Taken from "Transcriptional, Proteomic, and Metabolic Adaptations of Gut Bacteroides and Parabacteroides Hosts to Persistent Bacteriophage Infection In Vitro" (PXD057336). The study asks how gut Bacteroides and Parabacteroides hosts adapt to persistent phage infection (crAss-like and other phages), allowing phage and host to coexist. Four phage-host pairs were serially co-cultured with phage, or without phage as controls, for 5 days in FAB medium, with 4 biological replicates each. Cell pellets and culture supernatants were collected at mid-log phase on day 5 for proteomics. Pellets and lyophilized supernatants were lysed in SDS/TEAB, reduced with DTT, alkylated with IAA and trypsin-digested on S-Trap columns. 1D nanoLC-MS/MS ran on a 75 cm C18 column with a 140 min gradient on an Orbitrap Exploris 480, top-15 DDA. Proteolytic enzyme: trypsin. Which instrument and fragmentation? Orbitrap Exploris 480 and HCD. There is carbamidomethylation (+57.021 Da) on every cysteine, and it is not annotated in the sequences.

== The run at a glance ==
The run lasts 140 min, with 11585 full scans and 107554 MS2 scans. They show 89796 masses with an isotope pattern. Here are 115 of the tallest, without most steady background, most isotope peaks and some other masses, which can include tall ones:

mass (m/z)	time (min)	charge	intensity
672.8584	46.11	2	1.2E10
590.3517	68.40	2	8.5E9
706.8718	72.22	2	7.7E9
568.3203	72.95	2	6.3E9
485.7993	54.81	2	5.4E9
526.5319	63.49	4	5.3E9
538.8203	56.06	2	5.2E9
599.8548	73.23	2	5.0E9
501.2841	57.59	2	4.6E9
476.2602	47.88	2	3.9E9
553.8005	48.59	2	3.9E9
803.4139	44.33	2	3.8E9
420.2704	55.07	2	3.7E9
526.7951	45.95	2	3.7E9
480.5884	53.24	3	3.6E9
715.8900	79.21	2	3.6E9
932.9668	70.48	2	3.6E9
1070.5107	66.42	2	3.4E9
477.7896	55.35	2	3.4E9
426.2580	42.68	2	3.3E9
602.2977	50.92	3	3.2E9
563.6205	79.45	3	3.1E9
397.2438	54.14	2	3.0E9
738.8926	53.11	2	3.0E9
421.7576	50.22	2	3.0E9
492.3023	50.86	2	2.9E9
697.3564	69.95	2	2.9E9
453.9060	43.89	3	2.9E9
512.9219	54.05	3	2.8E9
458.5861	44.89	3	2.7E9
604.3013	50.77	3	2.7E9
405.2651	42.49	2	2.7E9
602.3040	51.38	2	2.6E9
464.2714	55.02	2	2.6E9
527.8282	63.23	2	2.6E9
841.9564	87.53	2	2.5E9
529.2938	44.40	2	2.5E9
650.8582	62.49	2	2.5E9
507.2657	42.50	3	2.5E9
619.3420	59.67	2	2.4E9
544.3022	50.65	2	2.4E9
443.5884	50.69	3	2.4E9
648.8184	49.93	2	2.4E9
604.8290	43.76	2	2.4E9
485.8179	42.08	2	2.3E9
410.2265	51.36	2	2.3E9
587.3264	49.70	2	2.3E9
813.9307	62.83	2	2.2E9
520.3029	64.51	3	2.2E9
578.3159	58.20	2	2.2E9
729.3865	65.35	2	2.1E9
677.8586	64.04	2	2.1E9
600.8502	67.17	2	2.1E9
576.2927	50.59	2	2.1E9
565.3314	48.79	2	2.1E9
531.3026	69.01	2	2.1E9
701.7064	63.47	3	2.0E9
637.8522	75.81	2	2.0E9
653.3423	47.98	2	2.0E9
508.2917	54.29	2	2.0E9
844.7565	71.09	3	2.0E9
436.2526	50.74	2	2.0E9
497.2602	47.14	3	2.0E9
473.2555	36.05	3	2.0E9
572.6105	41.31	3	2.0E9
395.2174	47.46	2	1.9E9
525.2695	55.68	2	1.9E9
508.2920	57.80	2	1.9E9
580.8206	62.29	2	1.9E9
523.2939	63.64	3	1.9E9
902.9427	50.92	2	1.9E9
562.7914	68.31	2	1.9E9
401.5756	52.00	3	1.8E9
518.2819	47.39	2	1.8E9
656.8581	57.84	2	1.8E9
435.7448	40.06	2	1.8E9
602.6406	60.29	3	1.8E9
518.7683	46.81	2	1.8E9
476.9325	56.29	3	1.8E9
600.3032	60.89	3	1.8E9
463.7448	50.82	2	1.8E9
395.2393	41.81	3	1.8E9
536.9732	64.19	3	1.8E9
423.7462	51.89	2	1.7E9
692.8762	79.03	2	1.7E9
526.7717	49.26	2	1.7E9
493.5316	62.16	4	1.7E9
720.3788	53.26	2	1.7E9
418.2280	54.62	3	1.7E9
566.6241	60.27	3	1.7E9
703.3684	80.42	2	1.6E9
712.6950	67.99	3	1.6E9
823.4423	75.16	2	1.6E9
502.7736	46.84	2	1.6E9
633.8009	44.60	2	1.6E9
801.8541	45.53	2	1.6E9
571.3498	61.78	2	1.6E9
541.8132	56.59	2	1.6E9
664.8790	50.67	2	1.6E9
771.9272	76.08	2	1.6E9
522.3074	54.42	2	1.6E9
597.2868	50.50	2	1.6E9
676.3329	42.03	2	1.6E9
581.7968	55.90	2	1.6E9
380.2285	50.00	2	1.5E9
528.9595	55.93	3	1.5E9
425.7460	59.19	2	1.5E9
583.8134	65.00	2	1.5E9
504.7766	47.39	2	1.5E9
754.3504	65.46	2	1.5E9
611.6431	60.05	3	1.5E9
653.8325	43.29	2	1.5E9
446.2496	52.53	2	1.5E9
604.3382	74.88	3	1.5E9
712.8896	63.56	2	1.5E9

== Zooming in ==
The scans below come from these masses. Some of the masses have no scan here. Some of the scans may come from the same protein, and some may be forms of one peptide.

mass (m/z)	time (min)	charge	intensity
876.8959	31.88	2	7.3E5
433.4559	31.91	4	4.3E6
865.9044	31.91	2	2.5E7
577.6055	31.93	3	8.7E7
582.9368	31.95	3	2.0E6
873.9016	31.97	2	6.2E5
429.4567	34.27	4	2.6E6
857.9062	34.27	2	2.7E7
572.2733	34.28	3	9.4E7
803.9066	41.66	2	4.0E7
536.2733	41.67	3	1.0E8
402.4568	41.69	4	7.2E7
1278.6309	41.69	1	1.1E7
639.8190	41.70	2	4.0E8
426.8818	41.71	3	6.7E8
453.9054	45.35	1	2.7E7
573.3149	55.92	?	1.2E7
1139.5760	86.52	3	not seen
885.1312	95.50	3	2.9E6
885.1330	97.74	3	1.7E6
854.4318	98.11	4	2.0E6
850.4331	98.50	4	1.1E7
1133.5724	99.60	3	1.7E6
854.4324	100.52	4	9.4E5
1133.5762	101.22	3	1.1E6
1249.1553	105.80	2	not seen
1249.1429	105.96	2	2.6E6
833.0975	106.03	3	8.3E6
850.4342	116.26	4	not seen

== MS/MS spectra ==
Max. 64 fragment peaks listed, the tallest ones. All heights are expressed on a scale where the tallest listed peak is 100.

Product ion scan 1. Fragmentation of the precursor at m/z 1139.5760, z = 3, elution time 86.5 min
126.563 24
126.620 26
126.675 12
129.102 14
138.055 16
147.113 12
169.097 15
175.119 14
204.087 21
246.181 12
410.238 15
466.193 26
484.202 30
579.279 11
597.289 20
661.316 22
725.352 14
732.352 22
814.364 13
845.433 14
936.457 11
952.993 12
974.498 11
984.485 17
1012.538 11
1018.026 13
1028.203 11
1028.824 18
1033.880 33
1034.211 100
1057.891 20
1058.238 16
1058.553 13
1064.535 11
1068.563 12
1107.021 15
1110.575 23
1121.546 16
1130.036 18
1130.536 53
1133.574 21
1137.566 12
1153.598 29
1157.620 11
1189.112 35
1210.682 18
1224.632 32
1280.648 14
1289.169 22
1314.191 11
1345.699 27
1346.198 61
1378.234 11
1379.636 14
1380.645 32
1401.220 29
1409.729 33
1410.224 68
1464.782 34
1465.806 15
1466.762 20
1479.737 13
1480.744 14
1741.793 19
Proposed peptides:
#1 EDAPAIQNQAASTTLGDIDALAALKEQM(ox)EAGKK via the M+2 peak: 80%
From: Small ribosomal subunit protein bS1 (DW712_15635, A0A414L768, Bacteroides intestinalis), if the peptide is right
Fragment ions:
m/z 129.102: y1-H2O
m/z 147.113: y1
m/z 410.238: PAIQ internal
m/z 466.193: b5-H2O
m/z 484.202: b5
m/z 579.279: b6-H2O
m/z 597.289: b6
m/z 725.352: b7
m/z 936.457: y8
m/z 1064.535: y9
m/z 1153.598: y22++
m/z 1189.112: y23++
m/z 1224.632: y24++
m/z 1345.699: y26++
m/z 1346.198: y26++ 13C
m/z 1380.645: b14-H2O
m/z 1401.220: y27-NH3++
m/z 1409.729: y27++
m/z 1410.224: y27++ 13C

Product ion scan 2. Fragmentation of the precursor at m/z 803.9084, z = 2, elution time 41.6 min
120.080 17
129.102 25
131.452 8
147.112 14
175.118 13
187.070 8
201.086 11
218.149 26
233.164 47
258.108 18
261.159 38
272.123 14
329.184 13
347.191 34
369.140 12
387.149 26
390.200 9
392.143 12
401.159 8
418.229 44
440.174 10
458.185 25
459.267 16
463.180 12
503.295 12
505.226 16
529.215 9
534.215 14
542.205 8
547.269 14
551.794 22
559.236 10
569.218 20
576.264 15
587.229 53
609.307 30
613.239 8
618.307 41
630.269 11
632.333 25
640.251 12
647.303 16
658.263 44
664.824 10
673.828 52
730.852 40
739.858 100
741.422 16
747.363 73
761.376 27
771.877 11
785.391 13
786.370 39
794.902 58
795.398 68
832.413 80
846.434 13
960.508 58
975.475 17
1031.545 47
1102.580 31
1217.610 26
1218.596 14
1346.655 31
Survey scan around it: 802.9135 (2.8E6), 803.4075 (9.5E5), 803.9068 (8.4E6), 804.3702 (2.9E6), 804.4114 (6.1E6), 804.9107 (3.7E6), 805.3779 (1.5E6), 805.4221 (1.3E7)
Proposed peptides:
#1 IFEDAAKAEERAEK: 99%
From: Small ribosomal subunit protein bS1 (DW712_15635, A0A414L768, Bacteroides intestinalis)
Fragment ions:
m/z 120.080: imm(F)
m/z 129.102: y1-H2O
m/z 147.112: y1
m/z 187.070: DA internal
m/z 201.086: AE internal
m/z 233.164: a2
m/z 258.108: DAA internal
m/z 261.159: b2
m/z 329.184: y3-H2O
m/z 347.191: y3
m/z 387.149: EDAA internal
m/z 390.200: b3
m/z 392.143: FED internal
m/z 463.180: FEDA internal
m/z 503.295: y4
m/z 505.226: b4
m/z 551.794: y10++
m/z 576.264: b5
m/z 609.307: y11++
m/z 632.333: y5
m/z 647.303: b6
m/z 664.824: y12-H2O++
m/z 673.828: y12++
m/z 730.852: b13++
m/z 747.363: y13++
m/z 761.376: y6
m/z 794.902: precursor-H2O++
m/z 795.398: precursor-NH3++
m/z 832.413: y7
m/z 846.434: b8
m/z 960.508: y8
m/z 975.475: b9
m/z 1031.545: y9
m/z 1102.580: y10
m/z 1217.610: y11
m/z 1346.655: y12

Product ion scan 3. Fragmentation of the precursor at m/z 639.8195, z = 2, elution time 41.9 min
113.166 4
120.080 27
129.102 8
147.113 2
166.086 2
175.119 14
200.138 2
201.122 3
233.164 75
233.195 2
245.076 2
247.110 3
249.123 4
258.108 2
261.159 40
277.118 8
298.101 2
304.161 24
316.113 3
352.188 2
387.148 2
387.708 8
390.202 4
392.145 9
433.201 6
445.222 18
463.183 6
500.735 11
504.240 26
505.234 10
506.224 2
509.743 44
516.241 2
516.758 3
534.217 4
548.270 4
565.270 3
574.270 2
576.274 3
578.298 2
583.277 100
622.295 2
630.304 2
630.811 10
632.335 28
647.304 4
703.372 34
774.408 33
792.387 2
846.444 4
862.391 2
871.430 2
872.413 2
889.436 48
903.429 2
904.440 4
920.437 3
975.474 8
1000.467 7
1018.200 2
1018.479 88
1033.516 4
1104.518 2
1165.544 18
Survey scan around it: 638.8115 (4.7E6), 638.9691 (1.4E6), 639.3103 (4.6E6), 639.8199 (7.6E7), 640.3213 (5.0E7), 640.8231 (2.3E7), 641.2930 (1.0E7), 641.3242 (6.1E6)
Relative to scan 2, this peptide measures about 328.18 Da lighter. Recurring here: scan 2's b2, b3, b6 and b9. Moved by the same mass: scan 2's y4 to 175.119 (y1 here), y5 to 304.161 (y2 here), y6 to 433.201 (y3 here), y7 to 504.240 (y4 here), y8 to 632.335 (y5 here).
Proposed peptides:
#1 IFEDAAKAEER: 99%
From: Small ribosomal subunit protein bS1 (DW712_15635, A0A414L768, Bacteroides intestinalis)
Fragment ions:
m/z 120.080: imm(F)
m/z 175.119: y1
m/z 200.138: AK internal
m/z 233.164: a2
m/z 245.076: ED internal
m/z 249.123: FE-CO internal
m/z 258.108: DAA internal
m/z 261.159: b2
m/z 277.118: FE internal
m/z 298.101: EDA-H2O internal
m/z 304.161: y2
m/z 316.113: EDA internal
m/z 352.188: y6++
m/z 387.148: EDAA internal
m/z 387.708: y7++
m/z 390.202: b3
m/z 392.145: FED internal
m/z 433.201: y3
m/z 445.222: y8++
m/z 463.183: FEDA internal
m/z 500.735: y9-H2O++
m/z 504.240: y4
m/z 509.743: y9++
m/z 574.270: y10-H2O++
m/z 583.277: y10++
m/z 630.811: precursor-H2O++
m/z 632.335: y5
m/z 647.304: b6
m/z 703.372: y6
m/z 774.408: y7
m/z 871.430: y8-H2O
m/z 872.413: y8-NH3
m/z 889.436: y8
m/z 975.474: b9
m/z 1000.467: y9-H2O
m/z 1018.479: y9
m/z 1104.518: b10
m/z 1165.544: y10

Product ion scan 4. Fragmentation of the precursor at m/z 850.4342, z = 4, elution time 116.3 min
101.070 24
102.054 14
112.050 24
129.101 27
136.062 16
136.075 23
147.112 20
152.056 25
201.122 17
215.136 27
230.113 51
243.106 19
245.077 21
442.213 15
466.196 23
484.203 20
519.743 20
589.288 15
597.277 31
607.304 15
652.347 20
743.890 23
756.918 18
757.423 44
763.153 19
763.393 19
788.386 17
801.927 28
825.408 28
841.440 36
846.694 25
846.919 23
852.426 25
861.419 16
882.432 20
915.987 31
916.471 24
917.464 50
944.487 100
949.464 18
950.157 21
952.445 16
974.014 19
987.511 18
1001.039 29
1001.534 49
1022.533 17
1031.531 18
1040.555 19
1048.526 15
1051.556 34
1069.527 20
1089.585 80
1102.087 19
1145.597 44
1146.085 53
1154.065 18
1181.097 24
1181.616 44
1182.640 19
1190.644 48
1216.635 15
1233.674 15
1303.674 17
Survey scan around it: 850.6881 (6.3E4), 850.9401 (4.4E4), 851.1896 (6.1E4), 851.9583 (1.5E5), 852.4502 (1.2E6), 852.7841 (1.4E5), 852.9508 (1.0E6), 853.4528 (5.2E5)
Proposed peptides:
#1 EDAPAIQNQAASTTLGDIDALAALKEQMEAGKK: 90%
From: Small ribosomal subunit protein bS1 (DW712_15635, A0A414L768, Bacteroides intestinalis)
Fragment ions:
m/z 101.070: imm(Q)
m/z 102.054: a1
m/z 129.101: y1-H2O
m/z 147.112: y1
m/z 230.113: AAS internal
m/z 245.077: b2
m/z 466.196: b5-H2O
m/z 484.203: b5
m/z 597.277: b6
m/z 652.347: y12++
m/z 801.927: y15++
m/z 915.987: y17++
m/z 944.487: y18++
m/z 1001.039: y19++
m/z 1001.534: y19++ 13C
m/z 1031.531: y9-NH3
m/z 1048.526: y9
m/z 1051.556: y20++
m/z 1102.087: y21++
m/z 1145.597: y22++
m/z 1181.097: y23++
m/z 1216.635: y24++

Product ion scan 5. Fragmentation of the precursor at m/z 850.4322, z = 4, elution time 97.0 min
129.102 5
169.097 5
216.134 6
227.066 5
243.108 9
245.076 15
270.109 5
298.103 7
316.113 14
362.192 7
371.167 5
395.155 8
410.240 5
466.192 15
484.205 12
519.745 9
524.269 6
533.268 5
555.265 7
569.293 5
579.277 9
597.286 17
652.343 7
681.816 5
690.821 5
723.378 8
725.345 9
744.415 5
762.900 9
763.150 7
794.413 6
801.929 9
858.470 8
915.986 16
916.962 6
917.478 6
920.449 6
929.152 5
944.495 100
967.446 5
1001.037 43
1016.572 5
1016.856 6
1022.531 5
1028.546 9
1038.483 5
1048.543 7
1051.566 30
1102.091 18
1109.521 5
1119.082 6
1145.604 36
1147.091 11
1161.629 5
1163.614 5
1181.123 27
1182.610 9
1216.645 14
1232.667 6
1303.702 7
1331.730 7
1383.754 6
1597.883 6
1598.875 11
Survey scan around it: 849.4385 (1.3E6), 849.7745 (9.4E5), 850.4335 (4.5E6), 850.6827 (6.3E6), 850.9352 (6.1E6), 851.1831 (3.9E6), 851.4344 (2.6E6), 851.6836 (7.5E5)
Same precursor as scan 4, but 19 min earlier. Shared peaks include scan 4's y17++, y18++, y19++, y20++, y21++, y22++, y23++ and y24++.
Proposed peptides:
#1 EDAPAIQNQAASTTLGDIDALAALKEQMEAGKK: 99%
From: Small ribosomal subunit protein bS1 (DW712_15635, A0A414L768, Bacteroides intestinalis)
Fragment ions:
m/z 129.102: y1-H2O
m/z 169.097: AP internal
m/z 227.066: b2-H2O
m/z 243.108: QN internal
m/z 245.076: b2
m/z 298.103: b3-H2O
m/z 316.113: b3
m/z 371.167: QNQ internal
m/z 395.155: b4-H2O
m/z 410.240: PAIQ internal
m/z 466.192: b5-H2O
m/z 484.205: b5
m/z 569.293: a6
m/z 579.277: b6-H2O
m/z 597.286: b6
m/z 652.343: PAIQNQ internal
m/z 725.345: b7
m/z 744.415: y14++
m/z 801.929: y15++
m/z 858.470: y16++
m/z 915.986: y17++
m/z 920.449: y8
m/z 944.495: y18++
m/z 967.446: b9
m/z 1001.037: y19++
m/z 1028.546: y30+++
m/z 1038.483: b10
m/z 1048.543: y9
m/z 1051.566: y20++
m/z 1102.091: y21++
m/z 1109.521: b11
m/z 1145.604: y22++
m/z 1161.629: y10
m/z 1181.123: y23++
m/z 1216.645: y24++
m/z 1232.667: y11
m/z 1303.702: y12

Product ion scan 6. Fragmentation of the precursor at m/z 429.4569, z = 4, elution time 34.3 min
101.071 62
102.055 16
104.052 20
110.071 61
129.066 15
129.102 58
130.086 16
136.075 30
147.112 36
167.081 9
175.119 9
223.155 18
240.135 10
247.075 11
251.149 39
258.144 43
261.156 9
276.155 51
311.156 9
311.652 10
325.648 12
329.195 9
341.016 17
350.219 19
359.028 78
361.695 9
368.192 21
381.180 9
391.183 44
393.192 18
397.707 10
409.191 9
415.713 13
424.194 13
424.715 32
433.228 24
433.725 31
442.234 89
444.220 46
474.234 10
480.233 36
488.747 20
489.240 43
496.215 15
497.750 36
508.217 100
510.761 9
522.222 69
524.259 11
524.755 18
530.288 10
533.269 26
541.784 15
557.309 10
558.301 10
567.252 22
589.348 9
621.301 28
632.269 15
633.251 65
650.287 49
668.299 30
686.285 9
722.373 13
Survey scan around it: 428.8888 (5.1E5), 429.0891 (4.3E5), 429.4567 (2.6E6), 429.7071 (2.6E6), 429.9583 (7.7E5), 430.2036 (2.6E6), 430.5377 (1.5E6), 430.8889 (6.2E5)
Proposed peptides:
#1 HLVKEDGSQAQMDEK: 99%
From: Small ribosomal subunit protein bS1 (DW712_15635, A0A414L768, Bacteroides intestinalis)
Fragment ions:
m/z 101.071: imm(Q)
m/z 102.055: imm(E)
m/z 104.052: imm(M)
m/z 110.071: imm(H)
m/z 129.102: y1-H2O
m/z 130.086: y1-NH3
m/z 147.112: y1
m/z 223.155: a2
m/z 247.075: MD internal
m/z 251.149: b2
m/z 258.144: y2-H2O
m/z 276.155: y2
m/z 325.648: y5++
m/z 350.219: b3
m/z 361.695: b6++
m/z 391.183: y3
m/z 424.715: b8-H2O++
m/z 433.725: b8++
m/z 488.747: b9-H2O++
m/z 489.240: b9-NH3++
m/z 497.750: b9++
m/z 522.222: y4
m/z 524.259: b10-H2O++
m/z 524.755: b10-NH3++
m/z 533.269: b10++
m/z 589.348: b5-H2O
m/z 632.269: y5-H2O
m/z 633.251: y5-NH3
m/z 650.287: y5
Probably co-isolated: AGHTEATIDM(ox)AR (3+, m/z 430.20): b2 129.066, y1 175.119, y3 393.192, b5 496.215, y4 508.217, b6 567.252, y5 621.301, b7 668.299

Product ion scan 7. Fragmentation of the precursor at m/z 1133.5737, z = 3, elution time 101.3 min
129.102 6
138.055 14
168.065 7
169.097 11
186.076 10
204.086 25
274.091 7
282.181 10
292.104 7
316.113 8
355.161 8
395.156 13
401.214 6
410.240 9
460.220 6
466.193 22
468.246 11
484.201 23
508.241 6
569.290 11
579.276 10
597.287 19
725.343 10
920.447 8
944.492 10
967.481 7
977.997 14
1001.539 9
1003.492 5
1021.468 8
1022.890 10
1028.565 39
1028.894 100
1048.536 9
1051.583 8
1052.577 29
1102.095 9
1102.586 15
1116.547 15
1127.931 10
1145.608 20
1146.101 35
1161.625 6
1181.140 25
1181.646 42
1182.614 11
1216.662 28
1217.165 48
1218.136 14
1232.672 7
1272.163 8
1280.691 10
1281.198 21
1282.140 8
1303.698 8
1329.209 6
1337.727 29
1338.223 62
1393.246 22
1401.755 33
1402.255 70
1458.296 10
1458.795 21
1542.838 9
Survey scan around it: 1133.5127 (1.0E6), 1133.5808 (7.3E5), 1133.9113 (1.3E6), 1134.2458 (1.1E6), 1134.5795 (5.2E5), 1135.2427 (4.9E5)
Same neutral mass as scan 5, at another charge, but 4 min later. Shared peaks include scan 5's y11, y12, y18++, y20++, y21++, y22++, y23++ and y24++.
Proposed peptides:
#1 EDAPAIQNQAASTTLGDIDALAALKEQMEAGKK: 99%
From: Small ribosomal subunit protein bS1 (DW712_15635, A0A414L768, Bacteroides intestinalis)
Fragment ions:
m/z 129.102: y1-H2O
m/z 282.181: PAI internal
m/z 316.113: b3
m/z 355.161: DAPA internal
m/z 395.156: b4-H2O
m/z 410.240: PAIQ internal
m/z 466.193: b5-H2O
m/z 484.201: b5
m/z 569.290: a6
m/z 579.276: b6-H2O
m/z 597.287: b6
m/z 725.343: b7
m/z 920.447: y8
m/z 944.492: y18++
m/z 1021.468: b10-NH3
m/z 1048.536: y9
m/z 1051.583: y20++
m/z 1102.095: y21++
m/z 1145.608: y22++
m/z 1146.101: y22++ 13C
m/z 1161.625: y10
m/z 1181.140: y23++
m/z 1181.646: y23++ 13C
m/z 1216.662: y24++
m/z 1217.165: y24++ 13C
m/z 1232.672: y11
m/z 1272.163: y25-NH3++
m/z 1280.691: y25++
m/z 1281.198: y25++ 13C
m/z 1303.698: y12

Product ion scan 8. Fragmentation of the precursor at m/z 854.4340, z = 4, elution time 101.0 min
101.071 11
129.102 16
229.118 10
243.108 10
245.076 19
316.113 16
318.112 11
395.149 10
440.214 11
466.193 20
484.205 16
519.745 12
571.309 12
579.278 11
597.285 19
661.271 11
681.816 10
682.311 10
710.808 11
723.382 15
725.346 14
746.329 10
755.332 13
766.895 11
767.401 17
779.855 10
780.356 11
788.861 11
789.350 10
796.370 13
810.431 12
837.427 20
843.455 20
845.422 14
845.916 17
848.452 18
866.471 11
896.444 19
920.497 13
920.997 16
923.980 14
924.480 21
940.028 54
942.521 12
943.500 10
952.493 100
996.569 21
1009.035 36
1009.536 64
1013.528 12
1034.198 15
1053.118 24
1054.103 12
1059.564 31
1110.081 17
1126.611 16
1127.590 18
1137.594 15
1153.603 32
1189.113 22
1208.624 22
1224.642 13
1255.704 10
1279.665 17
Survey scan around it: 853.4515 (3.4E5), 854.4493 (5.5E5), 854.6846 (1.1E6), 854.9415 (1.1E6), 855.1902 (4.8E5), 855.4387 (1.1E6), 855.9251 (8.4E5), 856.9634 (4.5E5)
Compared with scan 4, this peptide measures about 16.00 Da heavier. Shared peaks include that scan's b2, b5 and b6. Shifted by that mass, divided by the ion's charge: that scan's y17++ to 923.980, y18++ to 952.493, y19++ to 1009.035, y20++ to 1059.564, y21++ to 1110.081.
Proposed peptides:
#1 EDAPAIQNQAASTTLGDIDALAALKEQM(ox)EAGKK: 90%
From: Small ribosomal subunit protein bS1 (DW712_15635, A0A414L768, Bacteroides intestinalis)
Fragment ions:
m/z 101.071: imm(Q)
m/z 129.102: y1-H2O
m/z 245.076: b2
m/z 316.113: b3
m/z 395.149: b4-H2O
m/z 466.193: b5-H2O
m/z 484.205: b5
m/z 579.278: b6-H2O
m/z 597.285: b6
m/z 725.346: b7
m/z 866.471: y16++
m/z 920.497: y18-CH4SO++
m/z 920.997: y18-CH4SO++ 13C
m/z 923.980: y17++
m/z 924.480: y17++ 13C
m/z 943.500: y18-H2O++
m/z 952.493: y18++
m/z 1009.035: y19++
m/z 1009.536: y19++ 13C
m/z 1059.564: y20++
m/z 1110.081: y21++
m/z 1153.603: y22++
m/z 1189.113: y23++
m/z 1224.642: y24++
m/z 1255.704: y12-CH4SO
m/z 1279.665: y25-H2O++

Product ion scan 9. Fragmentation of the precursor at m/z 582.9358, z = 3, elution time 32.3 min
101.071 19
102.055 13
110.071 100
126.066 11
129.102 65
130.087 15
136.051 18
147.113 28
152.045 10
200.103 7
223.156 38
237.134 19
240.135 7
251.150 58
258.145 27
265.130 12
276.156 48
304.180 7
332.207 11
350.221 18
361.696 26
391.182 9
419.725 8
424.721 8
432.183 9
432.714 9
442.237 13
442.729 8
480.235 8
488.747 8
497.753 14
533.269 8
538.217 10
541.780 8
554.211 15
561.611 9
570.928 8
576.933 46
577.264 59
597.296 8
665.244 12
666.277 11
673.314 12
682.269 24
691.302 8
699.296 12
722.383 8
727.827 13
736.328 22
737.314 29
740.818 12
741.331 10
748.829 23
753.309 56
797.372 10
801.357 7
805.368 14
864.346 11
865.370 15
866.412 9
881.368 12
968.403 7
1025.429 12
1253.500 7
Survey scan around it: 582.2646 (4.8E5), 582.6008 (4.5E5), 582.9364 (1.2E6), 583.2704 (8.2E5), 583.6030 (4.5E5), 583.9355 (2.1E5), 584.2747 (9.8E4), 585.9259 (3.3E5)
Relative to scan 6, the neutral mass is about 31.99 Da heavier. Shared peaks include that scan's b2, b3, b6++, b9++, b10++, y1, y2 and y3. Moved by the same mass: scan 6's y4 to 554.211, y5 to 682.269.
Proposed peptides:
#1 HLVKEDGSQAQM(diox)DEK: 90%
From: Small ribosomal subunit protein bS1 (DW712_15635, A0A414L768, Bacteroides intestinalis)
Fragment ions:
m/z 101.071: imm(Q)
m/z 102.055: imm(E)
m/z 110.071: imm(H)
m/z 129.102: y1-H2O
m/z 130.087: y1-NH3
m/z 147.113: y1
m/z 200.103: QA internal
m/z 223.156: a2
m/z 251.150: b2
m/z 258.145: y2-H2O
m/z 276.156: y2
m/z 304.180: b5++
m/z 332.207: b3-H2O
m/z 350.221: b3
m/z 361.696: b6++
m/z 391.182: y3
m/z 424.721: b8-H2O++
m/z 432.183: y7-H2O++
m/z 488.747: b9-H2O++
m/z 497.753: b9++
m/z 533.269: b10++
m/z 554.211: y4
m/z 576.933: precursor-H2O+++
m/z 577.264: precursor-NH3+++
m/z 597.296: b11++
m/z 665.244: y5-NH3
m/z 682.269: y5
m/z 699.296: y12++
m/z 722.383: b6
m/z 736.328: b13++
m/z 748.829: y13++
m/z 753.309: y6
m/z 805.368: y14++
m/z 864.346: y7-NH3
m/z 881.368: y7
m/z 968.403: y8
m/z 1025.429: y9

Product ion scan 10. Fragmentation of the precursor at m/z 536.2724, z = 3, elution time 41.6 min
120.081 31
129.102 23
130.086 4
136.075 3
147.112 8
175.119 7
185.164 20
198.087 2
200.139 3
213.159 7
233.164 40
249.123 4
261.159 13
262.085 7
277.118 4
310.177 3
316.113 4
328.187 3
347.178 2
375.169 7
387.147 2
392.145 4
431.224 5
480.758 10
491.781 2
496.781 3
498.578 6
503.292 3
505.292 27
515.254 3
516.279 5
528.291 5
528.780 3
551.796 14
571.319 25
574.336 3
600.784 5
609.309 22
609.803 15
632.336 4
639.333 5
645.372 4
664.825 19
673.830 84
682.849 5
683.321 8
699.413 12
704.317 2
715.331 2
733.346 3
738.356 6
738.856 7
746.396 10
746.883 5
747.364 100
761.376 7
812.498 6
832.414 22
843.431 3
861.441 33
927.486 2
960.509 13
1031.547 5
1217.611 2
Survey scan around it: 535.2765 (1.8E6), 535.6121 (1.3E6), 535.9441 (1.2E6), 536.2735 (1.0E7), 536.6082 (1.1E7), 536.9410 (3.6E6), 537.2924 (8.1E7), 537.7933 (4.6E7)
The same neutral mass as scan 2, at another charge and at about the same time. Shared peaks include scan 2's y7, y8, y9, y10++, y11, y11++, y12++ and y13++.
Proposed peptides:
#1 IFEDAAKAEERAEK: 99%
From: Small ribosomal subunit protein bS1 (DW712_15635, A0A414L768, Bacteroides intestinalis)
Fragment ions:
m/z 120.081: imm(F)
m/z 129.102: y1-H2O
m/z 130.086: y1-NH3
m/z 147.112: y1
m/z 200.139: AK internal
m/z 233.164: a2
m/z 249.123: FE-CO internal
m/z 261.159: b2
m/z 277.118: FE internal
m/z 316.113: EDA internal
m/z 387.147: EDAA internal
m/z 392.145: FED internal
m/z 480.758: y8++
m/z 498.578: y13+++
m/z 503.292: y4
m/z 516.279: y9++
m/z 551.796: y10++
m/z 609.309: y11++
m/z 632.336: y5
m/z 664.825: y12-H2O++
m/z 673.830: y12++
m/z 738.356: y13-H2O++
m/z 738.856: y13-NH3++
m/z 747.364: y13++
m/z 761.376: y6
m/z 832.414: y7
m/z 960.509: y8
m/z 1031.547: y9
m/z 1217.611: y11

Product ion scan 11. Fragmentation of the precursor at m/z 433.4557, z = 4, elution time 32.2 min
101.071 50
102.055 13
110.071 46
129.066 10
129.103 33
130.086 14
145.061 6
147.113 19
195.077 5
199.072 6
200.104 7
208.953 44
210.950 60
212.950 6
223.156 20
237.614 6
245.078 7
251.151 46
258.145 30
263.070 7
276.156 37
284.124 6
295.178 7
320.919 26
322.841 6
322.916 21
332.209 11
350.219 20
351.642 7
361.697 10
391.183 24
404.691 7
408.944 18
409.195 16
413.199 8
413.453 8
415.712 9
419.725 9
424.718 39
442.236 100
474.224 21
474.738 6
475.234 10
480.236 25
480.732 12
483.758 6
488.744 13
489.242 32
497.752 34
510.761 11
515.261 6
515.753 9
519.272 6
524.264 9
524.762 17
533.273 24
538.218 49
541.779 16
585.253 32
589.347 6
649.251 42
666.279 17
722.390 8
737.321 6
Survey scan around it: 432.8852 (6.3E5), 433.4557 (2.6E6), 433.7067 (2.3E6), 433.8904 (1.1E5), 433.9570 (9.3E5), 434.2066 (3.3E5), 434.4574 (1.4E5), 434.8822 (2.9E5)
Relative to scan 6, this peptide measures about 16.00 Da heavier. Recurring here: scan 6's b2, b3, b6++, b9++, b10++, y1, y2 and y3. Shifted by that mass: that scan's y4 to 538.218, y5 to 666.279.
Proposed peptides:
#1 HLVKEDGSQAQM(ox)DEK: 99%
From: Small ribosomal subunit protein bS1 (DW712_15635, A0A414L768, Bacteroides intestinalis)
Fragment ions:
m/z 101.071: imm(Q)
m/z 102.055: imm(E)
m/z 110.071: imm(H)
m/z 129.103: y1-H2O
m/z 130.086: y1-NH3
m/z 145.061: GS internal
m/z 147.113: y1
m/z 200.104: QA internal
m/z 223.156: a2
m/z 245.078: ED internal
m/z 251.151: b2
m/z 258.145: y2-H2O
m/z 263.070: M(ox)D internal
m/z 276.156: y2
m/z 295.178: b5-H2O++
m/z 332.209: b3-H2O
m/z 350.219: b3
m/z 361.697: b6++
m/z 391.183: y3
m/z 424.718: b8-H2O++
m/z 474.224: y4-CH4SO
m/z 488.744: b9-H2O++
m/z 489.242: b9-NH3++
m/z 497.752: b9++
m/z 524.264: b10-H2O++
m/z 524.762: b10-NH3++
m/z 533.273: b10++
m/z 538.218: y4
m/z 589.347: b5-H2O
m/z 649.251: y5-NH3
m/z 666.279: y5
m/z 722.390: b6
m/z 737.321: y6

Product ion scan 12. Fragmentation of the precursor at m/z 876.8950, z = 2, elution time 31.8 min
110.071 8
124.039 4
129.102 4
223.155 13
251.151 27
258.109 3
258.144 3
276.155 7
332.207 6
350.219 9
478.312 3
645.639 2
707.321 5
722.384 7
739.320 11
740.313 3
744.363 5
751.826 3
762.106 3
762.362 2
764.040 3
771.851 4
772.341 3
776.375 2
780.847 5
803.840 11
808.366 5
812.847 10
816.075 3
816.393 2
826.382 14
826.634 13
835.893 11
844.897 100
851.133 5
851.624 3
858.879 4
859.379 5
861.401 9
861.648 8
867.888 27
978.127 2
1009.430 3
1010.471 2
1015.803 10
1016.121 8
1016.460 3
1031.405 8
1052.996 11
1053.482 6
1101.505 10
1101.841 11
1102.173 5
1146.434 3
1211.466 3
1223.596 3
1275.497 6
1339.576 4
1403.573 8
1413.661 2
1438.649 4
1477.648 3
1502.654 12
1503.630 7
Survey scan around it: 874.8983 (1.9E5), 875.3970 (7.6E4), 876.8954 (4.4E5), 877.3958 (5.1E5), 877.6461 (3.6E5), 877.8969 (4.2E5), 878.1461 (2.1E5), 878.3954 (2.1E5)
Compared with scan 11, this peptide measures about 21.98 Da heavier. The peaks in common include scan 11's b2, b3 and y2. Moved by the same mass: that scan's b6 to 744.363.
Proposed peptides:
#1 HLVKEDGSQAQM(ox)DEK, carrying a sodium ion in place of a proton (+21.982 Da) at an undetermined site: 90%
From: Small ribosomal subunit protein bS1 (DW712_15635, A0A414L768, Bacteroides intestinalis)
Fragment ions:
m/z 110.071: imm(H)
m/z 129.102: y1-H2O
m/z 223.155: a2
m/z 251.151: b2
m/z 258.144: y2-H2O
m/z 276.155: y2
m/z 332.207: b3-H2O
m/z 350.219: b3
m/z 478.312: b4
m/z 739.320: b13++
m/z 744.363: b6
m/z 751.826: y13++
m/z 803.840: b14++
m/z 808.366: y14++
m/z 844.897: precursor-CH4SO++
m/z 867.888: precursor-H2O++
m/z 1009.430: y9
m/z 1016.460: b9
m/z 1146.434: y10
m/z 1275.497: y11
m/z 1339.576: y12-CH4SO
m/z 1403.573: y12
m/z 1438.649: y13-CH4SO
m/z 1477.648: b13
m/z 1502.654: y13

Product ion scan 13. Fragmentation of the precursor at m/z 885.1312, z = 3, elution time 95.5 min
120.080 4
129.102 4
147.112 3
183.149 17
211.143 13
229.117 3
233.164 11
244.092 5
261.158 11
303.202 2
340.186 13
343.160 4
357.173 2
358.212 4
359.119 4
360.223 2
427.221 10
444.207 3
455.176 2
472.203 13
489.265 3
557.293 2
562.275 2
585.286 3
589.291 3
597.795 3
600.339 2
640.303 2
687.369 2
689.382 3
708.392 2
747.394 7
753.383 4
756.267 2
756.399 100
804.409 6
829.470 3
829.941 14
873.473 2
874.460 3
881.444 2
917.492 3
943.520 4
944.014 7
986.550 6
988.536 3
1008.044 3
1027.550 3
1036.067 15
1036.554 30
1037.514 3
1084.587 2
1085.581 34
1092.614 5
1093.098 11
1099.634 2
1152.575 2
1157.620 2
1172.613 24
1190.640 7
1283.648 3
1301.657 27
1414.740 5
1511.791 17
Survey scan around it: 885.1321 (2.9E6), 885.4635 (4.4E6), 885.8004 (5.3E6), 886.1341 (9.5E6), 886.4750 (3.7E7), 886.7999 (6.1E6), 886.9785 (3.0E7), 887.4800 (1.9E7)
Proposed peptides:
#1 REDAPAIQNQAASTTLGDIDALAALK: 90%
From: Small ribosomal subunit protein bS1 (DW712_15635, A0A414L768, Bacteroides intestinalis)
Fragment ions:
m/z 129.102: y1-H2O
m/z 147.112: y1
m/z 562.275: b10++
m/z 597.795: b11++
m/z 640.303: b6
m/z 753.383: b7
m/z 829.941: y17++
m/z 881.444: b8
m/z 986.550: y10
m/z 1099.634: y11

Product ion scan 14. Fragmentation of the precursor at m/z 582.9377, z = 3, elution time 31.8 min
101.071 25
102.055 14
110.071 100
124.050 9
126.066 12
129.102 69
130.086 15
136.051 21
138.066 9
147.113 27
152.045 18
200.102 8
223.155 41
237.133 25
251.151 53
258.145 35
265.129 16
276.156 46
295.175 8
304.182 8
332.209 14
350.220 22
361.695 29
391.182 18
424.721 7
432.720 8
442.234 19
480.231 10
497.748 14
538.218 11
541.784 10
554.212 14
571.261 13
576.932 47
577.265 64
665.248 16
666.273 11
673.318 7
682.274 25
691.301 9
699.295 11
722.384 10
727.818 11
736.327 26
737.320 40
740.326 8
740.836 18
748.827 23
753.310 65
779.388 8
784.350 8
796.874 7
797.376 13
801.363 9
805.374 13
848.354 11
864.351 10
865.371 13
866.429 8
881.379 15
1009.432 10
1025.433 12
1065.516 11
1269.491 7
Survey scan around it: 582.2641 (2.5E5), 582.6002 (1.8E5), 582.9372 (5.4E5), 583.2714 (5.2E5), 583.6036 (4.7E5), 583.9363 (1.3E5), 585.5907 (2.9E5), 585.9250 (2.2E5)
The same precursor as scan 9 and at about the same time. The peaks in common include scan 9's y3, y4, y5, y6, y9, y12++, y13++ and y14++.
Proposed peptides:
#1 HLVKEDGSQAQM(diox)DEK: 90%
From: Small ribosomal subunit protein bS1 (DW712_15635, A0A414L768, Bacteroides intestinalis)
Fragment ions:
m/z 101.071: imm(Q)
m/z 102.055: imm(E)
m/z 110.071: imm(H)
m/z 129.102: y1-H2O
m/z 130.086: y1-NH3
m/z 147.113: y1
m/z 200.102: QA internal
m/z 223.155: a2
m/z 251.151: b2
m/z 258.145: y2-H2O
m/z 276.156: y2
m/z 295.175: b5-H2O++
m/z 304.182: b5++
m/z 332.209: b3-H2O
m/z 350.220: b3
m/z 361.695: b6++
m/z 391.182: y3
m/z 424.721: b8-H2O++
m/z 497.748: b9++
m/z 554.212: y4
m/z 576.932: precursor-H2O+++
m/z 577.265: precursor-NH3+++
m/z 665.248: y5-NH3
m/z 682.274: y5
m/z 699.295: y12++
m/z 722.384: b6
m/z 727.818: b13-NH3++
m/z 736.327: b13++
m/z 740.326: y13-NH3++
m/z 748.827: y13++
m/z 753.310: y6
m/z 805.374: y14++
m/z 864.351: y7-NH3
m/z 866.429: b8
m/z 1025.433: y9
m/z 1269.491: y11

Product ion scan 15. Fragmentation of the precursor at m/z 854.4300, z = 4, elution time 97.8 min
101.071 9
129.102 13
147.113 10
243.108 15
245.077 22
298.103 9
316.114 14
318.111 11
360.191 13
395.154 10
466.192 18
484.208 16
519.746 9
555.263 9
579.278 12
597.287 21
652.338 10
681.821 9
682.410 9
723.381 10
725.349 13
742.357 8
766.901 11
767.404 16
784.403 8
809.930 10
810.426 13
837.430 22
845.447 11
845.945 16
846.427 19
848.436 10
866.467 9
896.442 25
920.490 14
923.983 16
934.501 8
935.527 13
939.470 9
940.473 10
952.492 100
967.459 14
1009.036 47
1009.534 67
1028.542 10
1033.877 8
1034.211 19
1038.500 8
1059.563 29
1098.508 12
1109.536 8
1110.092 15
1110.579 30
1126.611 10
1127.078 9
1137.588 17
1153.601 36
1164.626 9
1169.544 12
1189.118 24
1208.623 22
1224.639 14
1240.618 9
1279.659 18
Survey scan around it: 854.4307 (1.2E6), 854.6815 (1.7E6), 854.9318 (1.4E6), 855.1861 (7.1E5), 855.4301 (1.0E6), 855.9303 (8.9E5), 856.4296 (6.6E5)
Same precursor as scan 8, but 3 min earlier. The peaks in common include scan 8's y17++, y18++, y19++, y20++, y21++, y22++, y23++ and y24++.
Proposed peptides:
#1 EDAPAIQNQAASTTLGDIDALAALKEQM(ox)EAGKK: 99%
From: Small ribosomal subunit protein bS1 (DW712_15635, A0A414L768, Bacteroides intestinalis)
Fragment ions:
m/z 101.071: imm(Q)
m/z 129.102: y1-H2O
m/z 147.113: y1
m/z 243.108: QN internal
m/z 245.077: b2
m/z 298.103: b3-H2O
m/z 316.114: b3
m/z 395.154: b4-H2O
m/z 466.192: b5-H2O
m/z 484.208: b5
m/z 579.278: b6-H2O
m/z 597.287: b6
m/z 725.349: b7
m/z 809.930: y15++
m/z 810.426: y15++ 13C
m/z 866.467: y16++
m/z 920.490: y18-CH4SO++
m/z 923.983: y17++
m/z 952.492: y18++
m/z 967.459: b9
m/z 1009.036: y19++
m/z 1009.534: y19++ 13C
m/z 1033.877: y30+++
m/z 1034.211: y30+++ 13C
m/z 1038.500: b10
m/z 1059.563: y20++
m/z 1109.536: b11
m/z 1110.092: y21++
m/z 1153.601: y22++
m/z 1189.118: y23++
m/z 1224.639: y24++
m/z 1279.659: y25-H2O++

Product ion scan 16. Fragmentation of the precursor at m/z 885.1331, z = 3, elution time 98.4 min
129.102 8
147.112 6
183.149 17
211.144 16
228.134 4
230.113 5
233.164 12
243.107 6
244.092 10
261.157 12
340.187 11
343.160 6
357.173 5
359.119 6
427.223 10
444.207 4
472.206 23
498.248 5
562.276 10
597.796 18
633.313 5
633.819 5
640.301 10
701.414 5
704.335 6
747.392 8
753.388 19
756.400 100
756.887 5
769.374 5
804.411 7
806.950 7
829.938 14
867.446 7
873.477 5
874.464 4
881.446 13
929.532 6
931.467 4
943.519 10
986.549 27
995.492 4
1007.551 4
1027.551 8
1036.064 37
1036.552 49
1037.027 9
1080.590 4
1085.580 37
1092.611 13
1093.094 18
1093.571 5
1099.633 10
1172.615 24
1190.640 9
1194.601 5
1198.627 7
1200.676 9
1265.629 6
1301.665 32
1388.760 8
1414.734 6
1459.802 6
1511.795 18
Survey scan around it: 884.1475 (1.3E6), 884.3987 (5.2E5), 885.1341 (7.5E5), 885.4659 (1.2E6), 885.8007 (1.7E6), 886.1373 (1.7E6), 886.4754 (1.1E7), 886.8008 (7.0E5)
Same precursor as scan 13, but 3 min later. Shared peaks include that scan's b7, b8, b10++, b11++, y1, y10, y11 and y17++.
Proposed peptides:
#1 REDAPAIQNQAASTTLGDIDALAALK: 99%
From: Small ribosomal subunit protein bS1 (DW712_15635, A0A414L768, Bacteroides intestinalis)
Fragment ions:
m/z 129.102: y1-H2O
m/z 147.112: y1
m/z 230.113: AAS internal
m/z 472.206: b4
m/z 498.248: b9++
m/z 562.276: b10++
m/z 597.796: b11++
m/z 633.313: b12++
m/z 633.819: b12++ 13C
m/z 640.301: b6
m/z 701.414: y7
m/z 753.388: b7
m/z 769.374: b15-NH3++
m/z 829.938: y17++
m/z 881.446: b8
m/z 929.532: y9
m/z 986.549: y10
m/z 995.492: b9
m/z 1007.551: y20++
m/z 1099.633: y11
m/z 1194.601: b11
m/z 1200.676: y12
m/z 1265.629: b12
m/z 1388.760: y14
m/z 1459.802: y15

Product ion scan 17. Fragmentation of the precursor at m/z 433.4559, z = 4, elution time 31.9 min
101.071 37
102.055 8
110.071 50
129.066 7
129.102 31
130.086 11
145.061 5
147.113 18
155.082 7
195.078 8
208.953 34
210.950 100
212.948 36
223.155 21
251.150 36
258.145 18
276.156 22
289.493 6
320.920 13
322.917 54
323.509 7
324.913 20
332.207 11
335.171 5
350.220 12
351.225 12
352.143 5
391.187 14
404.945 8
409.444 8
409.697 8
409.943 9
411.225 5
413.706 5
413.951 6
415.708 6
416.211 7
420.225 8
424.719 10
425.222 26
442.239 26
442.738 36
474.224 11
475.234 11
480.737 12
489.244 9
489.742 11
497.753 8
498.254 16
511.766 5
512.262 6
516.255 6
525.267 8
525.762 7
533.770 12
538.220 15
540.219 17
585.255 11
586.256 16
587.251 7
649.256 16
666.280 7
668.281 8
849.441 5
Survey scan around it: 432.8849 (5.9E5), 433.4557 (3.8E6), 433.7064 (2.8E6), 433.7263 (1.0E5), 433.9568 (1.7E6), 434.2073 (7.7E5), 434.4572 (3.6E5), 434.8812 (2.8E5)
Same precursor as scan 11 and at about the same time. The peaks in common include scan 11's b2, b3, b9++, y1, y2, y3, y4 and y5.
Proposed peptides:
#1 HLVKEDGSQAQM(ox)DEK: 99%
From: Small ribosomal subunit protein bS1 (DW712_15635, A0A414L768, Bacteroides intestinalis)
Fragment ions:
m/z 101.071: imm(Q)
m/z 102.055: imm(E)
m/z 110.071: imm(H)
m/z 129.102: y1-H2O
m/z 130.086: y1-NH3
m/z 147.113: y1
m/z 223.155: a2
m/z 251.150: b2
m/z 258.145: y2-H2O
m/z 276.156: y2
m/z 332.207: b3-H2O
m/z 350.220: b3
m/z 391.187: y3
m/z 424.719: b8-H2O++
m/z 474.224: y4-CH4SO
m/z 489.244: b9-NH3++
m/z 497.753: b9++
m/z 538.220: y4
m/z 649.256: y5-NH3
m/z 666.280: y5

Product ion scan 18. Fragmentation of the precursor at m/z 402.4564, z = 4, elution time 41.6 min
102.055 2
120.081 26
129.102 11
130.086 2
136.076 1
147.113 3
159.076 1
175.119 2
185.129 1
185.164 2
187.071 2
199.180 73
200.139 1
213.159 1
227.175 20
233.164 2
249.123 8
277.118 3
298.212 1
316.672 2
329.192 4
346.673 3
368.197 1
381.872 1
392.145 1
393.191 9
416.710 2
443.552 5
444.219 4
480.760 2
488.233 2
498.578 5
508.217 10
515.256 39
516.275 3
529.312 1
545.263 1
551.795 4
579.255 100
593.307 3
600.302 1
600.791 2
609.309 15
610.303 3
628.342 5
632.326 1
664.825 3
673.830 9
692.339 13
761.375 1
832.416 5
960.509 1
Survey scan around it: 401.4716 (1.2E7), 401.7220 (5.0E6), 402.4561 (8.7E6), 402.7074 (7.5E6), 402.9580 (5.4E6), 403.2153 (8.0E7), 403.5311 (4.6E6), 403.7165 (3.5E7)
The same neutral mass as scan 10, at another charge and at about the same time. The peaks in common include that scan's y7, y8, y8++, y9++, y10++, y11++, y12++ and y13+++.
Proposed peptides:
#1 IFEDAAKAEERAEK: 99%
From: Small ribosomal subunit protein bS1 (DW712_15635, A0A414L768, Bacteroides intestinalis)
Fragment ions:
m/z 102.055: imm(E)
m/z 120.081: imm(F)
m/z 129.102: y1-H2O
m/z 130.086: y1-NH3
m/z 147.113: y1
m/z 233.164: a2
m/z 316.672: y5++
m/z 368.197: y10+++
m/z 392.145: FED internal
m/z 416.710: y7++
m/z 480.760: y8++
m/z 498.578: y13+++
m/z 516.275: y9++
m/z 551.795: y10++
m/z 600.302: y11-H2O++
m/z 600.791: y11-NH3++
m/z 609.309: y11++
m/z 632.326: y5
m/z 664.825: y12-H2O++
m/z 673.830: y12++
m/z 761.375: y6
m/z 832.416: y7
m/z 960.509: y8
Probably co-isolated: LIADAM(ox)R (2+, m/z 403.22): y1 175.119, b2 227.175, b3 298.212, y3 393.191, y4 508.217, y5 579.255, y6 692.339

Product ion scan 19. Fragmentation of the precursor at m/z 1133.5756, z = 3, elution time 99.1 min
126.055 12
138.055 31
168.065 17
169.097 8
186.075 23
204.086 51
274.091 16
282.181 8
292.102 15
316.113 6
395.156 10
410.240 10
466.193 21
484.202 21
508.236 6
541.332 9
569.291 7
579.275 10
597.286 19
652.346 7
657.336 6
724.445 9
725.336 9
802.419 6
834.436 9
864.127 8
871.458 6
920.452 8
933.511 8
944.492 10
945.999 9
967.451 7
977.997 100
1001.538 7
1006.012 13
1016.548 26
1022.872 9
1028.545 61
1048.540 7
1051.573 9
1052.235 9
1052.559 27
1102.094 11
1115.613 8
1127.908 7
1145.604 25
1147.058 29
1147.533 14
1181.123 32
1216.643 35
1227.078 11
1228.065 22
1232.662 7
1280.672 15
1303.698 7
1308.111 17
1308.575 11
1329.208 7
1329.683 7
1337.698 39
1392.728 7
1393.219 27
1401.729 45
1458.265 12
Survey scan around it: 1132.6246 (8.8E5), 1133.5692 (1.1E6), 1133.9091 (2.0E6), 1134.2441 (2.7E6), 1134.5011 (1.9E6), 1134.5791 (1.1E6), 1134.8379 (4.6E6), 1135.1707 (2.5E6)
Same neutral mass as scan 4, in a different charge state, but 17 min earlier. The peaks in common include that scan's y9, y12++, y18++, y20++, y21++, y22++, y23++ and y24++.
Proposed peptides:
#1 EDAPAIQNQAASTTLGDIDALAALKEQMEAGKK: 90%
From: Small ribosomal subunit protein bS1 (DW712_15635, A0A414L768, Bacteroides intestinalis)
Fragment ions:
m/z 282.181: PAI internal
m/z 316.113: b3
m/z 395.156: b4-H2O
m/z 410.240: PAIQ internal
m/z 466.193: b5-H2O
m/z 484.202: b5
m/z 569.291: a6
m/z 579.275: b6-H2O
m/z 597.286: b6
m/z 652.346: y12++
m/z 725.336: b7
m/z 920.452: y8
m/z 944.492: y18++
m/z 967.451: b9
m/z 1028.545: y30+++
m/z 1048.540: y9
m/z 1051.573: y20++
m/z 1102.094: y21++
m/z 1127.908: precursor-NH3+++
m/z 1145.604: y22++
m/z 1181.123: y23++
m/z 1216.643: y24++
m/z 1232.662: y11
m/z 1280.672: y25++
m/z 1303.698: y12
m/z 1337.698: y26++
m/z 1392.728: y27-H2O++
m/z 1393.219: y27-NH3++
m/z 1401.729: y27++
m/z 1458.265: y28++

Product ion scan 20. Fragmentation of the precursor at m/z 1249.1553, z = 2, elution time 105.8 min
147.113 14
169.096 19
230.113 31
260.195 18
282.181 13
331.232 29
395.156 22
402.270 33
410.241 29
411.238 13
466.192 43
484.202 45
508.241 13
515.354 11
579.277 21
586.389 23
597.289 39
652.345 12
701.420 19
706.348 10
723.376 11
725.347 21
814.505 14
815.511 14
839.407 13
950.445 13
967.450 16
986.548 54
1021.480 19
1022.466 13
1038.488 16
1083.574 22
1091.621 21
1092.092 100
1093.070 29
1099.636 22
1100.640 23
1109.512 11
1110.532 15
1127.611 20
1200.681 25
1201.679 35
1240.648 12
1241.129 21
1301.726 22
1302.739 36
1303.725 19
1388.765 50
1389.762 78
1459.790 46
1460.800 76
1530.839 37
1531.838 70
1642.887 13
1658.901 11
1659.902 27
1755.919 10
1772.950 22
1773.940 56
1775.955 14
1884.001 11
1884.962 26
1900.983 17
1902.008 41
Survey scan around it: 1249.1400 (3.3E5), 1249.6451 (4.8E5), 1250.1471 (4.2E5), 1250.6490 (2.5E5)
Compared with scan 13, the neutral mass is about 156.08 Da lighter. Shared peaks include that scan's y1, y10 and y11.
Proposed peptides:
#1 EDAPAIQNQAASTTLGDIDALAALK: 90%
From: Small ribosomal subunit protein bS1 (DW712_15635, A0A414L768, Bacteroides intestinalis)
Fragment ions:
m/z 147.113: y1
m/z 169.096: AP internal
m/z 230.113: AAS internal
m/z 260.195: y2
m/z 282.181: PAI internal
m/z 331.232: y3
m/z 395.156: b4-H2O
m/z 402.270: y4
m/z 410.241: PAIQ internal
m/z 466.192: b5-H2O
m/z 484.202: b5
m/z 515.354: y5
m/z 579.277: b6-H2O
m/z 586.389: y6
m/z 597.289: b6
m/z 652.345: PAIQNQ internal
m/z 701.420: y7
m/z 725.347: b7
m/z 814.505: y8
m/z 815.511: y8 13C
m/z 967.450: b9
m/z 986.548: y10
m/z 1038.488: b10
m/z 1099.636: y11
m/z 1100.640: y11 13C
m/z 1109.512: b11
m/z 1200.681: y12
m/z 1201.679: y12 13C
m/z 1240.648: precursor-NH3++
m/z 1301.726: y13
m/z 1388.765: y14
m/z 1389.762: y14 13C
m/z 1459.790: y15
m/z 1460.800: y15 13C
m/z 1530.839: y16
m/z 1658.901: y17
m/z 1755.919: y18-NH3
m/z 1772.950: y18
m/z 1884.001: y19-NH3
m/z 1900.983: y19

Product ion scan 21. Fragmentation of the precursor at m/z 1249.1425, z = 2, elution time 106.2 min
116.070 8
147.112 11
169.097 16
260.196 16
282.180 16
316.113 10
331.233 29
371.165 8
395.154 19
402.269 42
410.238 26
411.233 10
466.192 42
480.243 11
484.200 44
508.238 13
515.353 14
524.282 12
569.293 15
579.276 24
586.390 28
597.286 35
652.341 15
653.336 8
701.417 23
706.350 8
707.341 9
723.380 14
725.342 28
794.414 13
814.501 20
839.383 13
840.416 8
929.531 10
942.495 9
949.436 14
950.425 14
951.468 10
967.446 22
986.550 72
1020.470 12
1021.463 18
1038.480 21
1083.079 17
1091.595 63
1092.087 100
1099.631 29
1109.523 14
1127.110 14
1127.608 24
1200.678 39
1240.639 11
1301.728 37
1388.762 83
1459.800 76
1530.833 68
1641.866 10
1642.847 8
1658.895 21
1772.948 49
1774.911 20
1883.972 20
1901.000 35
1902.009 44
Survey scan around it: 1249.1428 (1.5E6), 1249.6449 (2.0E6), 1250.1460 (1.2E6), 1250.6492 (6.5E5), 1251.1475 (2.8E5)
Same precursor as scan 20 and at about the same time. Recurring here: scan 20's y12, y13, y14, y15, y16, y17, y18 and y19.
Proposed peptides:
#1 EDAPAIQNQAASTTLGDIDALAALK: 99%
From: Small ribosomal subunit protein bS1 (DW712_15635, A0A414L768, Bacteroides intestinalis)
Fragment ions:
m/z 147.112: y1
m/z 169.097: AP internal
m/z 260.196: y2
m/z 282.180: PAI internal
m/z 316.113: b3
m/z 331.233: y3
m/z 371.165: QNQ internal
m/z 395.154: b4-H2O
m/z 402.269: y4
m/z 410.238: PAIQ internal
m/z 466.192: b5-H2O
m/z 484.200: b5
m/z 515.353: y5
m/z 524.282: PAIQN internal
m/z 569.293: a6
m/z 579.276: b6-H2O
m/z 586.390: y6
m/z 597.286: b6
m/z 652.341: PAIQNQ internal
m/z 701.417: y7
m/z 707.341: b7-H2O
m/z 725.342: b7
m/z 814.501: y8
m/z 839.383: b8
m/z 929.531: y9
m/z 942.495: y19-NH3++
m/z 949.436: b9-H2O
m/z 950.425: b9-NH3
m/z 967.446: b9
m/z 986.550: y10
m/z 1020.470: b10-H2O
m/z 1021.463: b10-NH3
m/z 1038.480: b10
m/z 1083.079: y22-NH3++
m/z 1091.595: y22++
m/z 1099.631: y11
m/z 1109.523: b11
m/z 1127.110: y23++
m/z 1127.608: y23++ 13C
m/z 1200.678: y12
m/z 1240.639: precursor-NH3++
m/z 1301.728: y13
m/z 1388.762: y14
m/z 1459.800: y15
m/z 1530.833: y16
m/z 1641.866: y17-NH3
m/z 1658.895: y17
m/z 1772.948: y18
m/z 1883.972: y19-NH3
m/z 1901.000: y19
m/z 1902.009: y19 13C

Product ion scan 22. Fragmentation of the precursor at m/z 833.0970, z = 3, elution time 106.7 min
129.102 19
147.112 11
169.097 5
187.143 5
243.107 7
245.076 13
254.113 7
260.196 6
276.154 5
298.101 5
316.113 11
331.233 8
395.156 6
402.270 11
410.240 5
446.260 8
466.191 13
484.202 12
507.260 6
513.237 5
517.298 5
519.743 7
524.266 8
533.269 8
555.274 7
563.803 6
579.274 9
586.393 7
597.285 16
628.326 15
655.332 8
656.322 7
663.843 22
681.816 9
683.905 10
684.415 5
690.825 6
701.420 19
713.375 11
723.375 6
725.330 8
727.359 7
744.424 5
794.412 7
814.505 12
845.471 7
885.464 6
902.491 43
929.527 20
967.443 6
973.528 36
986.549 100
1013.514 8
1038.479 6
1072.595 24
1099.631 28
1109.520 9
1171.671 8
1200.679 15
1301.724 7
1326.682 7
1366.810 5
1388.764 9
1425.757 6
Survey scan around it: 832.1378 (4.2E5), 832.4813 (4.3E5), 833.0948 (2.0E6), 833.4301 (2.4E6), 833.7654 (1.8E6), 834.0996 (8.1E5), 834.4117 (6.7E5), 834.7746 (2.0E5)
The same neutral mass as scan 21, in a different charge state and at about the same time. The peaks in common include scan 21's y7, y8, y9, y10, y11, y12, y13 and y14.
Proposed peptides:
#1 EDAPAIQNQAASTTLGDIDALAALK: 99%
From: Small ribosomal subunit protein bS1 (DW712_15635, A0A414L768, Bacteroides intestinalis)
Fragment ions:
m/z 129.102: y1-H2O
m/z 147.112: y1
m/z 169.097: AP internal
m/z 243.107: QN internal
m/z 245.076: b2
m/z 260.196: y2
m/z 298.101: b3-H2O
m/z 316.113: b3
m/z 331.233: y3
m/z 395.156: b4-H2O
m/z 402.270: y4
m/z 410.240: PAIQ internal
m/z 466.191: b5-H2O
m/z 484.202: b5
m/z 579.274: b6-H2O
m/z 586.393: y6
m/z 597.285: b6
m/z 701.420: y7
m/z 814.505: y8
m/z 929.527: y9
m/z 967.443: b9
m/z 986.549: y10
m/z 1038.479: b10
m/z 1099.631: y11
m/z 1109.520: b11
m/z 1200.679: y12
m/z 1301.724: y13
m/z 1388.764: y14
Probably co-isolated: KLANQLGCQLEAVVAGTNLAGIEK (3+, m/z 833.11): y2 276.154, y4 446.260, y5 517.298, y7 744.424, y8 845.471, b8 885.464, y9 902.491, y10 973.528, b9 1013.514, y11 1072.595, y12 1171.671, b12 1326.682

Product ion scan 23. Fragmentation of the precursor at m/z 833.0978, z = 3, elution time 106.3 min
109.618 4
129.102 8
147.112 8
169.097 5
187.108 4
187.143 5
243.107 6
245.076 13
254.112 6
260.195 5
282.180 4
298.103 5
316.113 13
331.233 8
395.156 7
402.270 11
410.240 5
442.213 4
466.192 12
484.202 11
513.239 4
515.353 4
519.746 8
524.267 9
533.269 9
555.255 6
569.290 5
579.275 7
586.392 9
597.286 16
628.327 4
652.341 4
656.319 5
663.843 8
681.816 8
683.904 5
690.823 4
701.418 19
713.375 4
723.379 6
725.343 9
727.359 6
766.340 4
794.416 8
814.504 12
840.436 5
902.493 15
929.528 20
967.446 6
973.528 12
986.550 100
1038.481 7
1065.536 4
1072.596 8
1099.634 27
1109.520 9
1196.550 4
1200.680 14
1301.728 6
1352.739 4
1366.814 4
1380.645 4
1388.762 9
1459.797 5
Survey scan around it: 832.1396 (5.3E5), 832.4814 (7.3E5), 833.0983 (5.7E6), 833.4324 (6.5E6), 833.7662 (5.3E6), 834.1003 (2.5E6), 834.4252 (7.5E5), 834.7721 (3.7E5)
Same neutral mass as scan 21, in a different charge state and at about the same time. Recurring here: scan 21's y8, y9, y10, y11, y12, y13, y14 and y15.
Proposed peptides:
#1 EDAPAIQNQAASTTLGDIDALAALK: 99%
From: Small ribosomal subunit protein bS1 (DW712_15635, A0A414L768, Bacteroides intestinalis)
Fragment ions:
m/z 129.102: y1-H2O
m/z 147.112: y1
m/z 169.097: AP internal
m/z 243.107: QN internal
m/z 245.076: b2
m/z 260.195: y2
m/z 282.180: PAI internal
m/z 298.103: b3-H2O
m/z 316.113: b3
m/z 331.233: y3
m/z 395.156: b4-H2O
m/z 402.270: y4
m/z 410.240: PAIQ internal
m/z 466.192: b5-H2O
m/z 484.202: b5
m/z 515.353: y5
m/z 569.290: a6
m/z 579.275: b6-H2O
m/z 586.392: y6
m/z 597.286: b6
m/z 652.341: PAIQNQ internal
m/z 701.418: y7
m/z 725.343: b7
m/z 814.504: y8
m/z 929.528: y9
m/z 967.446: b9
m/z 986.550: y10
m/z 1038.481: b10
m/z 1099.634: y11
m/z 1109.520: b11
m/z 1196.550: b12
m/z 1200.680: y12
m/z 1301.728: y13
m/z 1380.645: b14-H2O
m/z 1388.762: y14
m/z 1459.797: y15

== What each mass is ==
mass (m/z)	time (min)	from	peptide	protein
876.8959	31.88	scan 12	HLVKEDGSQAQM(ox)DEK + a sodium ion in place of a proton (+21.982 Da) (site open)	Small ribosomal subunit protein bS1 (A0A414L768)
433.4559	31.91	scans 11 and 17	HLVKEDGSQAQM(ox)DEK	Small ribosomal subunit protein bS1 (A0A414L768)
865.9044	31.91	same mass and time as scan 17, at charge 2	HLVKEDGSQAQM(ox)DEK	Small ribosomal subunit protein bS1 (A0A414L768)
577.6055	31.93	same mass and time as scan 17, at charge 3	HLVKEDGSQAQM(ox)DEK	Small ribosomal subunit protein bS1 (A0A414L768)
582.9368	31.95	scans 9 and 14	HLVKEDGSQAQM(diox)DEK	Small ribosomal subunit protein bS1 (A0A414L768)
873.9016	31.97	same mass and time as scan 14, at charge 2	HLVKEDGSQAQM(diox)DEK	Small ribosomal subunit protein bS1 (A0A414L768)
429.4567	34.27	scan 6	HLVKEDGSQAQMDEK	Small ribosomal subunit protein bS1 (A0A414L768)
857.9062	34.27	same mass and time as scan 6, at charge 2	HLVKEDGSQAQMDEK	Small ribosomal subunit protein bS1 (A0A414L768)
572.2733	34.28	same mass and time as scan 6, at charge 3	HLVKEDGSQAQMDEK	Small ribosomal subunit protein bS1 (A0A414L768)
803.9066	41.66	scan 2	IFEDAAKAEERAEK	Small ribosomal subunit protein bS1 (A0A414L768)
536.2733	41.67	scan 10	IFEDAAKAEERAEK	Small ribosomal subunit protein bS1 (A0A414L768)
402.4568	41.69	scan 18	IFEDAAKAEERAEK	Small ribosomal subunit protein bS1 (A0A414L768)
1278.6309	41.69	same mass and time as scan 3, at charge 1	IFEDAAKAEER	Small ribosomal subunit protein bS1 (A0A414L768)
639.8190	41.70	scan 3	IFEDAAKAEER	Small ribosomal subunit protein bS1 (A0A414L768)
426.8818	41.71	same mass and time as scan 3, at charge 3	IFEDAAKAEER	Small ribosomal subunit protein bS1 (A0A414L768)
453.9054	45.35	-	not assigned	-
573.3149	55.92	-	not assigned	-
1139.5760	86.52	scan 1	EDAPAIQNQAASTTLGDIDALAALKEQM(ox)EAGKK via the M+2 peak (uncertain)	Small ribosomal subunit protein bS1 (A0A414L768), if the peptide is right
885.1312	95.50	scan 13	REDAPAIQNQAASTTLGDIDALAALK	Small ribosomal subunit protein bS1 (A0A414L768)
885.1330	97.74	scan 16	REDAPAIQNQAASTTLGDIDALAALK	Small ribosomal subunit protein bS1 (A0A414L768)
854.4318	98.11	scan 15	EDAPAIQNQAASTTLGDIDALAALKEQM(ox)EAGKK	Small ribosomal subunit protein bS1 (A0A414L768)
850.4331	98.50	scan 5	EDAPAIQNQAASTTLGDIDALAALKEQMEAGKK	Small ribosomal subunit protein bS1 (A0A414L768)
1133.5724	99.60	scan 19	EDAPAIQNQAASTTLGDIDALAALKEQMEAGKK	Small ribosomal subunit protein bS1 (A0A414L768)
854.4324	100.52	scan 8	EDAPAIQNQAASTTLGDIDALAALKEQM(ox)EAGKK	Small ribosomal subunit protein bS1 (A0A414L768)
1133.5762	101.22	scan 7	EDAPAIQNQAASTTLGDIDALAALKEQMEAGKK	Small ribosomal subunit protein bS1 (A0A414L768)
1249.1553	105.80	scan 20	EDAPAIQNQAASTTLGDIDALAALK	Small ribosomal subunit protein bS1 (A0A414L768)
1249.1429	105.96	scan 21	EDAPAIQNQAASTTLGDIDALAALK	Small ribosomal subunit protein bS1 (A0A414L768)
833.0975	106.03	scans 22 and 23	EDAPAIQNQAASTTLGDIDALAALK	Small ribosomal subunit protein bS1 (A0A414L768)
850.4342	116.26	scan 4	EDAPAIQNQAASTTLGDIDALAALKEQMEAGKK	Small ribosomal subunit protein bS1 (A0A414L768)

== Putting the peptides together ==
- Scans 2, 3, 4, 5, 6, 7, 8, 9, 10, 11, 12, 13, 14, 15, 16, 17, 18, 19, 20, 21, 22 and 23: 6 peptides of Small ribosomal subunit protein bS1 (DW712_15635, A0A414L768, Bacteroides intestinalis). These scans cover residues 504-518, 540-553 and 565-598 of its 598 residues. Scan 1 may belong here too.